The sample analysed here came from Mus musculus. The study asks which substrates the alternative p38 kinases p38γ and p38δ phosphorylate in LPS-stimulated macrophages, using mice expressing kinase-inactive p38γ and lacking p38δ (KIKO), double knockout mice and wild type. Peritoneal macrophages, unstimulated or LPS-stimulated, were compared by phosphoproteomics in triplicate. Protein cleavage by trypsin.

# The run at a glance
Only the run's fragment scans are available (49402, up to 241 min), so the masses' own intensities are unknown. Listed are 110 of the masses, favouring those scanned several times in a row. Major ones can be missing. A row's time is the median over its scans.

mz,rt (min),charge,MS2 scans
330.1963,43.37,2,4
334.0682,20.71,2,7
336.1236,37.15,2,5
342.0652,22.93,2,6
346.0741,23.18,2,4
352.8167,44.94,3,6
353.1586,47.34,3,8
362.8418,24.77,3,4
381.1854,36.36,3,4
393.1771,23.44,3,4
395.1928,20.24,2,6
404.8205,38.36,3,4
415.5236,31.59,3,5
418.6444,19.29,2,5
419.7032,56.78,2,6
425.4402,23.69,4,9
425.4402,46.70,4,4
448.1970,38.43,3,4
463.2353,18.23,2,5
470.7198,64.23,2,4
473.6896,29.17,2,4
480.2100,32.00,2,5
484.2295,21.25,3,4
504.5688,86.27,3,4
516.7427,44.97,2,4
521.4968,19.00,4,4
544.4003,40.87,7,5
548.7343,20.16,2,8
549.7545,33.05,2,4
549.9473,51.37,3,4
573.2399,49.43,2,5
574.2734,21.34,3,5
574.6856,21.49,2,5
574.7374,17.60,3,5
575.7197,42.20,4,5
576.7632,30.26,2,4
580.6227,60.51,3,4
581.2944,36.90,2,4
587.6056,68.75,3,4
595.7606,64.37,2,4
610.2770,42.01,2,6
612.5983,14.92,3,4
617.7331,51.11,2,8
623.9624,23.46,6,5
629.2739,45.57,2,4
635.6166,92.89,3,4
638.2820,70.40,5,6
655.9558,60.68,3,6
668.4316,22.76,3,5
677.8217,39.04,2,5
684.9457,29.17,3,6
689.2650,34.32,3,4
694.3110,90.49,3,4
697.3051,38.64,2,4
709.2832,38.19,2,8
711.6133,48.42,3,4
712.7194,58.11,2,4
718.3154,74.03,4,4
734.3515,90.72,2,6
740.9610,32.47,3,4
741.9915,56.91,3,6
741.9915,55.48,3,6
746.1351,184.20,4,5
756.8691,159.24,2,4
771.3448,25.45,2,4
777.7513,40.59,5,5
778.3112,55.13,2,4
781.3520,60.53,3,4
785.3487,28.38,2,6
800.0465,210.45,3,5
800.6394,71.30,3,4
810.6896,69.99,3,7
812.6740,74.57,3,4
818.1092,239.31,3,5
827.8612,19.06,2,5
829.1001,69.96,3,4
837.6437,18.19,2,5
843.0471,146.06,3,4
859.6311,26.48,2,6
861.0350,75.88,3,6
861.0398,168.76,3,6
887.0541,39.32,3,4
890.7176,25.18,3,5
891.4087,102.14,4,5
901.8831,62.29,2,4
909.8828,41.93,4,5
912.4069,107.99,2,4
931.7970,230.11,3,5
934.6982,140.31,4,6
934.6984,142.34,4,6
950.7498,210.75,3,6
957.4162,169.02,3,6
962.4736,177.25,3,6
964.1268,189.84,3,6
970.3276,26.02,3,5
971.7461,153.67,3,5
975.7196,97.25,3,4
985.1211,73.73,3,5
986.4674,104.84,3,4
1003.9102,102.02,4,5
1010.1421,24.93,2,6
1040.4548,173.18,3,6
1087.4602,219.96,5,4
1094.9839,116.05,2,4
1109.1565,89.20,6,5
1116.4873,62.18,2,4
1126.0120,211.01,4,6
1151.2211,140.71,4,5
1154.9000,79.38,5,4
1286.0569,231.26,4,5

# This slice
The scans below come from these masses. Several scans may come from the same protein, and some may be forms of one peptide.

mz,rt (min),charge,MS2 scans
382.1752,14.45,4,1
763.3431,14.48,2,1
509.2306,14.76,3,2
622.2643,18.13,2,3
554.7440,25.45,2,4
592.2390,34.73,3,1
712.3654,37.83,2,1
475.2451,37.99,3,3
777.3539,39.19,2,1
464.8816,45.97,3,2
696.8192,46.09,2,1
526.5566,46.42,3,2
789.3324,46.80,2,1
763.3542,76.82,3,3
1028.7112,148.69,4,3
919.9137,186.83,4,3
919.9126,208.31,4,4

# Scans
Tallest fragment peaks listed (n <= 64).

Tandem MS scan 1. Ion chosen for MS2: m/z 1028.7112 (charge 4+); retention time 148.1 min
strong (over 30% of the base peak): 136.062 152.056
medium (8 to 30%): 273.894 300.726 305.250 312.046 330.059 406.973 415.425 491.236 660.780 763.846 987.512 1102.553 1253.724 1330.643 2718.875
Peak identities: 987.512 [y8] | 1102.553 [y9 +D] | 1330.643 [y11 +DI] | 763.846 [b13^2]
Proposed sequence: FQDDRVTNGVHQEPNTGSS(ph)PGS(ph)PTLDIDQSIEQLNR (very weak, 30%); or FQDDRVTNGVHQEPNTGS(ph)SPGS(ph)PTLDIDQSIEQLNR (very weak, 5%); or FQDDRVTNGVHQEPNTGS(ph)S(ph)PGSPTLDIDQSIEQLNR (very weak, 5%)
These differ only in where the modification sits.

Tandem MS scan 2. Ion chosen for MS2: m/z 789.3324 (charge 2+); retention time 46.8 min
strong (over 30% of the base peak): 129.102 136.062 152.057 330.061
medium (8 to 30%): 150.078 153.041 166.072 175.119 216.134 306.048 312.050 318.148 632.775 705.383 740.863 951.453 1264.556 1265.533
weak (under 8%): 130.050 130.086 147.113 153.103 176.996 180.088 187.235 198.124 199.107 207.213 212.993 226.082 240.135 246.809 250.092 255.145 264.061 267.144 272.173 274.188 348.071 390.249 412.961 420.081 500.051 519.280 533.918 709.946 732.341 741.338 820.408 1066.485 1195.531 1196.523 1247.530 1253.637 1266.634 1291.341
Peak identities: 175.119 [y1 +R] | 390.249 [y3 +SK] | 519.280 [y4 +E] | 705.383 [y6 +SV] | 820.408 [y7 +D] | 951.453 [y8 +M] | 1066.485 [y9 +D] | 1195.531 [y10 +E] | 216.134 [b2 +SK] | 1264.556 [y11-H3PO4] | 632.775 [y11-H3PO4^2] | 198.124 [b2-H2O] | 199.107 [b2-NH3]
Proposed sequence: SKS(ph)EDMDSVESKR (very strong, 99%)

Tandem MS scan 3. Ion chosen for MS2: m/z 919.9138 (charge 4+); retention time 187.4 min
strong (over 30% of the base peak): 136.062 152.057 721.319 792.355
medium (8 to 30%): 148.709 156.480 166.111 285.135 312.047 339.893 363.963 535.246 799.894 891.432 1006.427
Peak identities: 721.319 [y6] | 792.355 [y7 +A] | 891.432 [y8 +V] | 285.135 [b2 +FH]
Proposed sequence: FHSLC(cam)DKYSNVVFLEVDVDDC(cam)QDVAADC(cam)EVK (weak, 60%)

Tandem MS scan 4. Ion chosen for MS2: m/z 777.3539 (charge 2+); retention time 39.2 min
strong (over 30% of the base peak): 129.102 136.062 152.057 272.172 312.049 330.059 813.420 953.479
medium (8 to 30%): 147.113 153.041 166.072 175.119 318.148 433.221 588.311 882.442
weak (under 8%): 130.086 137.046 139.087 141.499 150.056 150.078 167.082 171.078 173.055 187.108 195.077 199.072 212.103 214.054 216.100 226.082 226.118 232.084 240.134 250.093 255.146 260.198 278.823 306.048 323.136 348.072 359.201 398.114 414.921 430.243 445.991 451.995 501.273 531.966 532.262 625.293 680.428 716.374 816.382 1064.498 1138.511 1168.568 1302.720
Peak identities: 175.119 [y1 +R] | 272.172 [y2 +P] | 359.201 [y3 +S] | 430.243 [y4 +A] | 501.273 [y5 +A] | 588.311 [y6 +S] | 716.374 [y7 +Q] | 813.420 [y8 +P] | 187.108 [b2 +VS] | 255.146 [y2-NH3] | 882.442 [y9-H3PO4] | 953.479 [y10-H3PO4] | 1168.568 [y12-H3PO4]
Proposed sequence: VSTSQAS(ph)PQSAASPR (very strong, 99%)

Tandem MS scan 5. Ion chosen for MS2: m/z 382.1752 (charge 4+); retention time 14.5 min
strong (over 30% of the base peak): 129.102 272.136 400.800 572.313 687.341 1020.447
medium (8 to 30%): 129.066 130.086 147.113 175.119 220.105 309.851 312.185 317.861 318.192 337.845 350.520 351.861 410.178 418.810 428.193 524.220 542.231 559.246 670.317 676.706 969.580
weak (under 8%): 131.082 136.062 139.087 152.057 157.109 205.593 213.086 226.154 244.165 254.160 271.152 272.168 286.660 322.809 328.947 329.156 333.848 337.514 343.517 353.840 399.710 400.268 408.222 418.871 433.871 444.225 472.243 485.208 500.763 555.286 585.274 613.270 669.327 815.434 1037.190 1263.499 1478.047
Peak identities: 147.113 [y1 +K] | 244.165 [y2 +P] | 400.268 [y3 +R] | 572.313 [y5 +GD] | 286.660 [y5^2] | 687.341 [y6 +D] | 815.434 [y7 +K] | 408.222 [y7^2] | 472.243 [y9^2 +GA] | 500.763 [y10^2 +G] | 272.136 [b2 +RD] | 129.102 [y1-H2O] | 130.086 [y1-NH3] | 226.154 [y2-H2O] | 555.286 [y5-NH3] | 669.327 [y6-H2O] | 670.317 [y6-NH3] | 399.710 [y7-NH3^2] | 428.193 [b4-H3PO4] | 485.208 [b5-H3PO4] | 542.231 [b6-H3PO4] | 613.270 [b7-H3PO4] | 329.156 [internal-GDR]
Proposed sequence: RDS(ph)SGGAKDGDRPK (weak, 60%); or RDSS(ph)GGAKDGDRPK (very weak, 35%)
These differ only in where the modification sits.

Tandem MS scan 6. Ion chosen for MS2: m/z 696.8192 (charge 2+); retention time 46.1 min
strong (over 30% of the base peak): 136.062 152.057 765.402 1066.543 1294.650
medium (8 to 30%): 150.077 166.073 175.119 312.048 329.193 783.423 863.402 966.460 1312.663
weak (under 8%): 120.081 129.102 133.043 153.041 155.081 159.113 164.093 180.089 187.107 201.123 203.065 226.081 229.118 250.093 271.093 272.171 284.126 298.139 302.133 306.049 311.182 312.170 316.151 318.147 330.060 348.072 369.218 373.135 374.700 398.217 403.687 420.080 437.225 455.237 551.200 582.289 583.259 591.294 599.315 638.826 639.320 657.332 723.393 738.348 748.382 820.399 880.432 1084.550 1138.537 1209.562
Peak identities: 175.119 [y1 +R] | 329.193 [y3 +PG] | 403.687 [y7^2] | 229.118 [b2 +LD] | 316.151 [b3 +S] | 311.182 [y3-H2O] | 312.170 [y3-NH3] | 398.217 [y4-H3PO4] | 1066.543 [y11-H3PO4] | 298.139 [b3-H2O] | 966.460 [b10-H3PO4] | 201.123 [a2] | 284.126 [internal-DSV-H2O] | 302.133 [internal-DSV]
Proposed sequence: LDSVDGPGRS(ph)PGR (very strong, 98%)

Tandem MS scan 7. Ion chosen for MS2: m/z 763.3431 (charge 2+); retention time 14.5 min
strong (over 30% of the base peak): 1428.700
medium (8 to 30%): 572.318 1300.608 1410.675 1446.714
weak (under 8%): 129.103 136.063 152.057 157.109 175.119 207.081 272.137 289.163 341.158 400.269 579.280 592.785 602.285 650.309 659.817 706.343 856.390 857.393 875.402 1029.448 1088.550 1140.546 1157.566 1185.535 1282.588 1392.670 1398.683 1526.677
Peak identities: none made
Proposed sequence: unknown

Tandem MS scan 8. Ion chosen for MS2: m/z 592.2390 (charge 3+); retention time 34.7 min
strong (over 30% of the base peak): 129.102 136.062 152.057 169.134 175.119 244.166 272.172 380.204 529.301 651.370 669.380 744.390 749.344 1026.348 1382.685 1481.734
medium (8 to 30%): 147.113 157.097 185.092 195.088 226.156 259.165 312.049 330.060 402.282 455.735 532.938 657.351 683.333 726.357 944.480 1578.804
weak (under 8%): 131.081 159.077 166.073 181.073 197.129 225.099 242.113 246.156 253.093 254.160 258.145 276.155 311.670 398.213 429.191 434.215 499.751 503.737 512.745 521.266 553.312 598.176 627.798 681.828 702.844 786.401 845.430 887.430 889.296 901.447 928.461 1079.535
Peak identities: 175.119 [y1 +R] | 272.172 [y2 +P] | 749.344 [y6] | 195.088 [b2 +HG] | 429.191 [b4 +SF] | 1026.348 [b9] | 254.160 [y2-H2O] | 398.213 [y4-H3PO4] | 651.370 [y6-H3PO4]
Proposed sequence: HGSFHDDDDPRGS(ph)PR (weak, 55%)

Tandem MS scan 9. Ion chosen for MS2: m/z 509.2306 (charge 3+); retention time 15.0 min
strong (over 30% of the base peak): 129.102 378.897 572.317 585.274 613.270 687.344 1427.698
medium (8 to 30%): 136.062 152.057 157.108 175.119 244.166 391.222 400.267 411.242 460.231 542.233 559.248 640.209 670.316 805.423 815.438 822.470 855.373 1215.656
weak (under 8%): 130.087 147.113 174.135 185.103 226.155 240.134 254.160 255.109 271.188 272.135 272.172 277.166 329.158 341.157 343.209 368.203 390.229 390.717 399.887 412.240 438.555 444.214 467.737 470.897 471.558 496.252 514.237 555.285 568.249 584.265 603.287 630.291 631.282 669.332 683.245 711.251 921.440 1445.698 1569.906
Peak identities: 147.113 [y1 +K] | 244.166 [y2 +P] | 400.267 [y3 +R] | 572.317 [y5 +GD] | 687.344 [y6 +D] | 815.438 [y7 +K] | 584.265 [y11^2] | 272.135 [b2 +RD] | 640.209 [b6] | 711.251 [b7 +A] | 129.102 [y1-H2O] | 130.087 [y1-NH3] | 226.155 [y2-H2O] | 555.285 [y5-NH3] | 669.332 [y6-H2O] | 670.316 [y6-NH3] | 255.109 [b2-NH3] | 341.157 [b3-H2O] | 542.233 [b6-H3PO4] | 613.270 [b7-H3PO4] | 329.158 [internal-GDR]
Proposed sequence: RDSS(ph)GGAKDGDRPK (weak, 50%); or RDS(ph)SGGAKDGDRPK (weak, 45%)
These differ only in where the modification sits.

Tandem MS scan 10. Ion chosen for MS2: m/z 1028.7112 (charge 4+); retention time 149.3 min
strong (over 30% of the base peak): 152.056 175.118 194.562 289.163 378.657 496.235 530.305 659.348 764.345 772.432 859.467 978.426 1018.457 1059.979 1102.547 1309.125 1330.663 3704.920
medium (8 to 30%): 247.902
Peak identities: 175.118 [y1 +R] | 289.163 [y2 +N] | 530.305 [y4 +QL] | 659.348 [y5 +E] | 772.432 [y6 +I] | 859.467 [y7 +S] | 1102.547 [y9 +DQ] | 1330.663 [y11 +DI] | 1059.979 [y19-H3PO4^2]
Proposed sequence: FQDDRVTNGVHQEPNTGSS(ph)PGS(ph)PTLDIDQSIEQLNR (very weak, 35%); or FQDDRVTNGVHQEPNTGS(ph)SPGS(ph)PTLDIDQSIEQLNR (very weak, 10%); or FQDDRVTNGVHQEPNTGS(ph)S(ph)PGSPTLDIDQSIEQLNR (very weak, 10%); or FQDDRVT(ph)NGVHQEPNTGSS(ph)PGSPTLDIDQSIEQLNR (very weak, 5%)
These differ only in where the modification sits.

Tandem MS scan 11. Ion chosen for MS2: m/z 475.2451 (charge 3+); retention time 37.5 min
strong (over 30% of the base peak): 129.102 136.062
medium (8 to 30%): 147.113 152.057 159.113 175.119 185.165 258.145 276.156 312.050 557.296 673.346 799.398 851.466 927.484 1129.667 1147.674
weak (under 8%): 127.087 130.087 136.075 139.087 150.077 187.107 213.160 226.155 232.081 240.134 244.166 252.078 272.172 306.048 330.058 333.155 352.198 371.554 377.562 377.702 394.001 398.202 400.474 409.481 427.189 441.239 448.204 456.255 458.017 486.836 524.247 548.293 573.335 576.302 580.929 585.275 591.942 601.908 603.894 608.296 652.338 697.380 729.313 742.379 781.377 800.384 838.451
Peak identities: 147.113 [y1 +K] | 276.156 [y2 +E] | 448.204 [y4 +GD] | 576.302 [y5 +K] | 673.346 [y6 +P] | 213.160 [b2 +LV] | 129.102 [y1-H2O] | 130.087 [y1-NH3] | 258.145 [y2-H2O] | 742.379 [y7-H3PO4] | 799.398 [y8-H3PO4] | 927.484 [y9-H3PO4] | 557.296 [y11-H3PO4^2] | 185.165 [a2] | 398.202 [internal-PKGD]
Proposed sequence: LVSVKGS(ph)PKGDEK (very strong, 98%)

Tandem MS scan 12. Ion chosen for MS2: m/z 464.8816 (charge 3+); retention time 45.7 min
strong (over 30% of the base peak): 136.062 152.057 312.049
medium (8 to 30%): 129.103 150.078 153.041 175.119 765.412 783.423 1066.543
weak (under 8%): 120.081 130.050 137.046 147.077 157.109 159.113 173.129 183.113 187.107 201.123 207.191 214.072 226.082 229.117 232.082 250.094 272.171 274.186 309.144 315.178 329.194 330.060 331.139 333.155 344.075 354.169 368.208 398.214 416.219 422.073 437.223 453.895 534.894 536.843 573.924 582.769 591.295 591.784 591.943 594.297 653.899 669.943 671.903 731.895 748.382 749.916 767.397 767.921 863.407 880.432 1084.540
The same neutral mass as scan 6, in a different charge state and at about the same time. A modification may sit on another residue here, which would move the fragments between the two sites. The peaks in common include that scan's b2, y1 and y3.
Peak identities: 175.119 [y1 +R] | 329.194 [y3 +PG] | 315.178 [y6^2 +GRS] | 783.423 [y8 +GP] | 582.769 [y11^2 +S(ph)VD] | 229.117 [b2 +LD] | 157.109 [y1-H2O] | 398.214 [y4-H2O] | 765.412 [y8-H2O] | 880.432 [y9-H2O] | 1066.543 [y11-H3PO4] | 201.123 [a2]
Proposed sequence: LDS(ph)VDGPGRSPGR (strong, 95%)

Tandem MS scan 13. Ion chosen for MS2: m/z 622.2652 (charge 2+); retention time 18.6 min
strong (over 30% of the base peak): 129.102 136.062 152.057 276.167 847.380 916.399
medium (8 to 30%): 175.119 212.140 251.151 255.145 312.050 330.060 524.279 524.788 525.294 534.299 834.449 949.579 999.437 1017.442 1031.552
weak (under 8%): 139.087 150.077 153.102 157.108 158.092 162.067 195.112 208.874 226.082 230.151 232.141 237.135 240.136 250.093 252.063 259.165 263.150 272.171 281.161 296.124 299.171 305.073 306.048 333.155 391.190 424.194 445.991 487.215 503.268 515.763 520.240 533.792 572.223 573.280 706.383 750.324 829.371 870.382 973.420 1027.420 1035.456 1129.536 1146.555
Peak identities: 175.119 [y1 +R] | 276.167 [y2 +T] | 391.190 [y3 +D] | 520.240 [y4 +E] | 750.324 [y6 +ET] | 847.380 [y7 +P] | 424.194 [y7^2] | 230.151 [b2 +KT] | 157.108 [y1-H2O] | 158.092 [y1-NH3] | 829.371 [y7-H2O] | 916.399 [y8-H3PO4] | 1017.442 [y9-H3PO4] | 212.140 [b2-H2O] | 299.171 [b3-H3PO4] | 870.382 [b8-H3PO4] | 573.280 [p-H3PO4^2] | 572.223 [internal-PETED]
Proposed sequence: KTS(ph)PETEDTR (very strong, 99%)

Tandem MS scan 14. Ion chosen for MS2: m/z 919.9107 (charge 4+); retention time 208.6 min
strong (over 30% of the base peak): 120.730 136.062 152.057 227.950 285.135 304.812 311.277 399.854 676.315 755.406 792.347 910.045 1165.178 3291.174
Peak identities: 792.347 [y7] | 285.135 [b2 +FH] | 676.315 [b11^2]
Proposed sequence: FHSLC(cam)DKYSNVVFLEVDVDDC(cam)QDVAADC(cam)EVK (weak, 60%)

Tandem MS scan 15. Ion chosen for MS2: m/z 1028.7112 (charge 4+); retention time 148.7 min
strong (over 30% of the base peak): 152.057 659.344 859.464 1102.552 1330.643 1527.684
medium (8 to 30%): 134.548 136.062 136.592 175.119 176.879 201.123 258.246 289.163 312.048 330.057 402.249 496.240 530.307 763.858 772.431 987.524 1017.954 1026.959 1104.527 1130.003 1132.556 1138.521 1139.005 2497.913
Peak identities: 175.119 [y1 +R] | 289.163 [y2 +N] | 402.249 [y3 +L] | 530.307 [y4 +Q] | 659.344 [y5 +E] | 772.431 [y6 +I] | 859.464 [y7 +S] | 987.524 [y8 +Q] | 1102.552 [y9 +D] | 1330.643 [y11 +DI] | 1132.556 [b10] | 763.858 [b13^2 +HQE] | 1139.005 [y21-H3PO4^2] | 201.123 [internal-VT]
Proposed sequence: FQDDRVTNGVHQEPNTGSS(ph)PGS(ph)PTLDIDQSIEQLNR (weak, 45%); or FQDDRVTNGVHQEPNTGS(ph)SPGS(ph)PTLDIDQSIEQLNR (very weak, 10%); or FQDDRVTNGVHQEPNTGS(ph)S(ph)PGSPTLDIDQSIEQLNR (very weak, 10%); or FQDDRVTNGVHQEPNT(ph)GSSPGS(ph)PTLDIDQSIEQLNR (very weak, 5%)
These differ only in where the modification sits.

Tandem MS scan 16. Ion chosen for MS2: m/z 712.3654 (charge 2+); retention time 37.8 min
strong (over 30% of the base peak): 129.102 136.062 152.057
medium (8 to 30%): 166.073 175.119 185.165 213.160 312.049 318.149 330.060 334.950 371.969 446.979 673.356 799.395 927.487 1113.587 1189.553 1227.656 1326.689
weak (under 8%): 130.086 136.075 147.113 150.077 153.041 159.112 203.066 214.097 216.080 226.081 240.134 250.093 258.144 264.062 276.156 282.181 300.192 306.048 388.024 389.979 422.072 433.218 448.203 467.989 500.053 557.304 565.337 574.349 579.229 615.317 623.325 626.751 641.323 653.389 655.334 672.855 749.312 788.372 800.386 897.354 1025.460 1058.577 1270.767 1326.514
The same neutral mass as scan 11, in a different charge state and at about the same time. Shared peaks include scan 11's b2, y1, y2, y4 and y6.
Peak identities: 147.113 [y1 +K] | 276.156 [y2 +E] | 448.203 [y4 +GD] | 673.356 [y6 +PK] | 1025.460 [y9 +KGS(ph)] | 213.160 [b2 +LV] | 300.192 [b3 +S] | 129.102 [y1-H2O] | 130.086 [y1-NH3] | 258.144 [y2-H2O] | 655.334 [y6-H2O] | 799.395 [y8-H3PO4] | 927.487 [y9-H3PO4] | 1113.587 [y11-H3PO4] | 557.304 [y11-H3PO4^2] | 282.181 [b3-H2O] | 653.389 [b7-H3PO4] | 185.165 [a2]
Proposed sequence: LVSVKGS(ph)PKGDEK (very strong, 99%)

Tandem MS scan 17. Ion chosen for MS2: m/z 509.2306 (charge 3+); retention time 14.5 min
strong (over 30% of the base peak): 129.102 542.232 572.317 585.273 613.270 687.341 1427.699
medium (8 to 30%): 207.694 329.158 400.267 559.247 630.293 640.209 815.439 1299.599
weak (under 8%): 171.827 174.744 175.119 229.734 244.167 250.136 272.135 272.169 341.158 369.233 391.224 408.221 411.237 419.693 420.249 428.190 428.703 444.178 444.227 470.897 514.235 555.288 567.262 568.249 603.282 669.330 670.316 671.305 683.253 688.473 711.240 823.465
Peak identities: 244.167 [y2 +PK] | 400.267 [y3 +R] | 572.317 [y5 +GD] | 687.341 [y6 +D] | 815.439 [y7 +K] | 408.221 [y7^2] | 272.135 [b2 +RD] | 640.209 [b6] | 711.240 [b7 +A] | 129.102 [y1-H2O] | 555.288 [y5-NH3] | 669.330 [y6-H2O] | 670.316 [y6-NH3] | 341.158 [b3-H3PO4] | 428.190 [b4-H3PO4] | 542.232 [b6-H3PO4] | 613.270 [b7-H3PO4] | 428.703 [b9-H3PO4^2] | 683.253 [a7] | 329.158 [internal-GDR]
Proposed sequence: RDS(ph)SGGAKDGDRPK (moderate, 70%); or RDSS(ph)GGAKDGDRPK (very weak, 30%)
These differ only in where the modification sits.

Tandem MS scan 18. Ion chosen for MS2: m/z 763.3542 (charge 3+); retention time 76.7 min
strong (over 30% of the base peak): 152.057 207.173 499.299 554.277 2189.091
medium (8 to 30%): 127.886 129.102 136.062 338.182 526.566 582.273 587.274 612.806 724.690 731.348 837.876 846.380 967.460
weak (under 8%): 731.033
Peak identities: 499.299 [y5] | 612.806 [y12^2] | 587.274 [b6] | 837.876 [b16^2] | 846.380 [b17-H3PO4^2]
Proposed sequence: LDSVDGPGRS(ph)PGRQGDDPIGGR (weak, 55%)

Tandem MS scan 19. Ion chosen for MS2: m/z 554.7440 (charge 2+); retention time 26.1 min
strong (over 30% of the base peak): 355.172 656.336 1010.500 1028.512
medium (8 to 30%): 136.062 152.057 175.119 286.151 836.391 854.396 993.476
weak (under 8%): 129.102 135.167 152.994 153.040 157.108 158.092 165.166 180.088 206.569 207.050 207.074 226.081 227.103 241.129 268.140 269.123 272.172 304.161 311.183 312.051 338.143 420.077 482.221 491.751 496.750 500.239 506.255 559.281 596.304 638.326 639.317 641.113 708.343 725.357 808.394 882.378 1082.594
Peak identities: 175.119 [y1 +R] | 304.161 [y2 +E] | 559.281 [y5 +PSA] | 656.336 [y6 +P] | 286.151 [b2 +RE] | 157.108 [y1-H2O] | 158.092 [y1-NH3] | 638.326 [y6-H2O] | 725.357 [y7-H3PO4] | 854.396 [y8-H3PO4] | 268.140 [b2-H2O] | 269.123 [b2-NH3] | 355.172 [b3-H3PO4] | 836.391 [b8-H3PO4] | 482.221 [internal-PPSAE]
Proposed sequence: RES(ph)PPSAER (very strong, 99%)

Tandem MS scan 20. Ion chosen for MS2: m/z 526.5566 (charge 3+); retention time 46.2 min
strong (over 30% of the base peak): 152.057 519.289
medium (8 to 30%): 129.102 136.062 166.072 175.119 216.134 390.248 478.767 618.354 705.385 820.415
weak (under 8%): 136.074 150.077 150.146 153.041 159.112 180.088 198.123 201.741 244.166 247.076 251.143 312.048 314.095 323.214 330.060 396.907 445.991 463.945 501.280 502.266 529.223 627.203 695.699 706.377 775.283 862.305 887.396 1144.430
Same neutral mass as scan 2, at another charge. Recurring here: that scan's b2, y1, y3, y4, y6 and y7.
Peak identities: 175.119 [y1 +R] | 390.248 [y3 +SK] | 519.289 [y4 +E] | 618.354 [y5 +V] | 705.385 [y6 +S] | 820.415 [y7 +D] | 216.134 [b2 +SK] | 627.203 [b5 +S(ph)ED] | 501.280 [y4-H2O] | 502.266 [y4-NH3] | 251.143 [y4-H2O^2] | 198.123 [b2-H2O] | 529.223 [b5-H3PO4] | 775.283 [b7-H3PO4]
Proposed sequence: SKS(ph)EDMDSVESKR (strong, 85%); or S(ph)KSEDMDSVESKR (very weak, 10%)
These differ only in where the modification sits.

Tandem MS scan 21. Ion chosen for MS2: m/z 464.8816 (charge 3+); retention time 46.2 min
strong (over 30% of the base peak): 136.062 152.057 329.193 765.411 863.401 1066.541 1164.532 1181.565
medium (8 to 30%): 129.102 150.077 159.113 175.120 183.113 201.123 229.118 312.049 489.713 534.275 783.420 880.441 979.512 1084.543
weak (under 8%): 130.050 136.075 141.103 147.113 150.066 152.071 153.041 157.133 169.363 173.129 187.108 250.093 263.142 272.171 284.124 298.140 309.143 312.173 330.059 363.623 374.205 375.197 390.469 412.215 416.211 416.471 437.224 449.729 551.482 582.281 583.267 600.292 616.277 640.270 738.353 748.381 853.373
Same precursor as scan 12. A modification may sit on another residue here, which would move the fragments between the two sites. The peaks in common include scan 12's b2, y1 and y3.
Peak identities: 175.120 [y1 +R] | 329.193 [y3 +PG] | 863.401 [y8] | 489.713 [y9^2 +D] | 1164.532 [y11 +SV] | 640.270 [y12^2 +D] | 229.118 [b2 +LD] | 765.411 [y8-H3PO4] | 880.441 [y9-H3PO4] | 979.512 [y10-H3PO4] | 1066.541 [y11-H3PO4] | 1181.565 [y12-H3PO4] | 298.140 [b3-H2O] | 201.123 [a2] | 159.113 [internal-SV-CO] | 187.108 [internal-SV]
Proposed sequence: LDSVDGPGRS(ph)PGR (strong, 95%)

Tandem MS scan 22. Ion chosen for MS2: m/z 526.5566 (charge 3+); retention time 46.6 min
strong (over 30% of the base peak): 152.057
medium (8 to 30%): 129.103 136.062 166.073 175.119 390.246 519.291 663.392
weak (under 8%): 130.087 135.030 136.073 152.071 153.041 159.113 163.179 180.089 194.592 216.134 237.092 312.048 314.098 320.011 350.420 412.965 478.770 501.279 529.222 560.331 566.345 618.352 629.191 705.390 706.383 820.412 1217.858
The same precursor as scan 20 and at about the same time. Shared peaks include that scan's b2, y1, y3, y4, y5, y6 and y7.
Peak identities: 175.119 [y1 +R] | 390.246 [y3 +SK] | 519.291 [y4 +E] | 618.352 [y5 +V] | 705.390 [y6 +S] | 820.412 [y7 +D] | 216.134 [b2 +SK] | 501.279 [y4-H2O] | 529.222 [b5-H3PO4]
Proposed sequence: SKS(ph)EDMDSVESKR (strong, 95%)

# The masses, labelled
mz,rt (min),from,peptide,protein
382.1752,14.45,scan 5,RDS(ph)SGGAKDGDRPK (site uncertain),Prkab1
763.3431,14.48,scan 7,unknown,-
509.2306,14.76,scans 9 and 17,RDS(ph)SGGAKDGDRPK (site uncertain),Prkab1
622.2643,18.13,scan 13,KTS(ph)PETEDTR,Spen
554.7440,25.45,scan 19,RES(ph)PPSAER,Tns3
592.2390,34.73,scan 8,HGSFHDDDDPRGS(ph)PR (uncertain),"Spen, if the peptide is right"
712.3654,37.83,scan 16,LVSVKGS(ph)PKGDEK,Spen
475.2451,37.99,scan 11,LVSVKGS(ph)PKGDEK,Spen
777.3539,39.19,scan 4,VSTSQAS(ph)PQSAASPR,Rb1cc1
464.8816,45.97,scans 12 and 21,LDSVDGPGRS(ph)PGR,Tns3
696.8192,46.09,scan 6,LDSVDGPGRS(ph)PGR,Tns3
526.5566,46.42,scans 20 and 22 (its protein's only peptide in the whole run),SKS(ph)EDMDSVESKR,Atf7ip (rests on one peptide)
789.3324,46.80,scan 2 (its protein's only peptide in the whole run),SKS(ph)EDMDSVESKR,Atf7ip (rests on one peptide)
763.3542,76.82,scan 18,LDSVDGPGRS(ph)PGRQGDDPIGGR (uncertain),"Tns3, if the peptide is right"
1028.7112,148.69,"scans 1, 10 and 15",FQDDRVTNGVHQEPNTGSS(ph)PGS(ph)PTLDIDQSIEQLNR (only a guess),"Tns3, if the peptide is right"
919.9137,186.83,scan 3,FHSLC(cam)DKYSNVVFLEVDVDDC(cam)QDVAADC(cam)EVK (uncertain),"Txn, if the peptide is right"
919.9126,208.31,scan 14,FHSLC(cam)DKYSNVVFLEVDVDDC(cam)QDVAADC(cam)EVK (uncertain),"Txn, if the peptide is right"

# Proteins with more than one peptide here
- Scans 6, 12, 19 and 21: 2 peptides of Tensin-3 (Tns3, Q5SSZ5). These scans cover residues 743-755 and 932-940 of its 1440 residues. Scans 1, 10, 15 and 18 may belong here too.
- Scans 11, 13 and 16: 2 peptides of Msx2-interacting protein (Spen, Q62504). These scans cover residues 1020-1029 and 1296-1308 of its 3644 residues. Scan 8 may belong here too.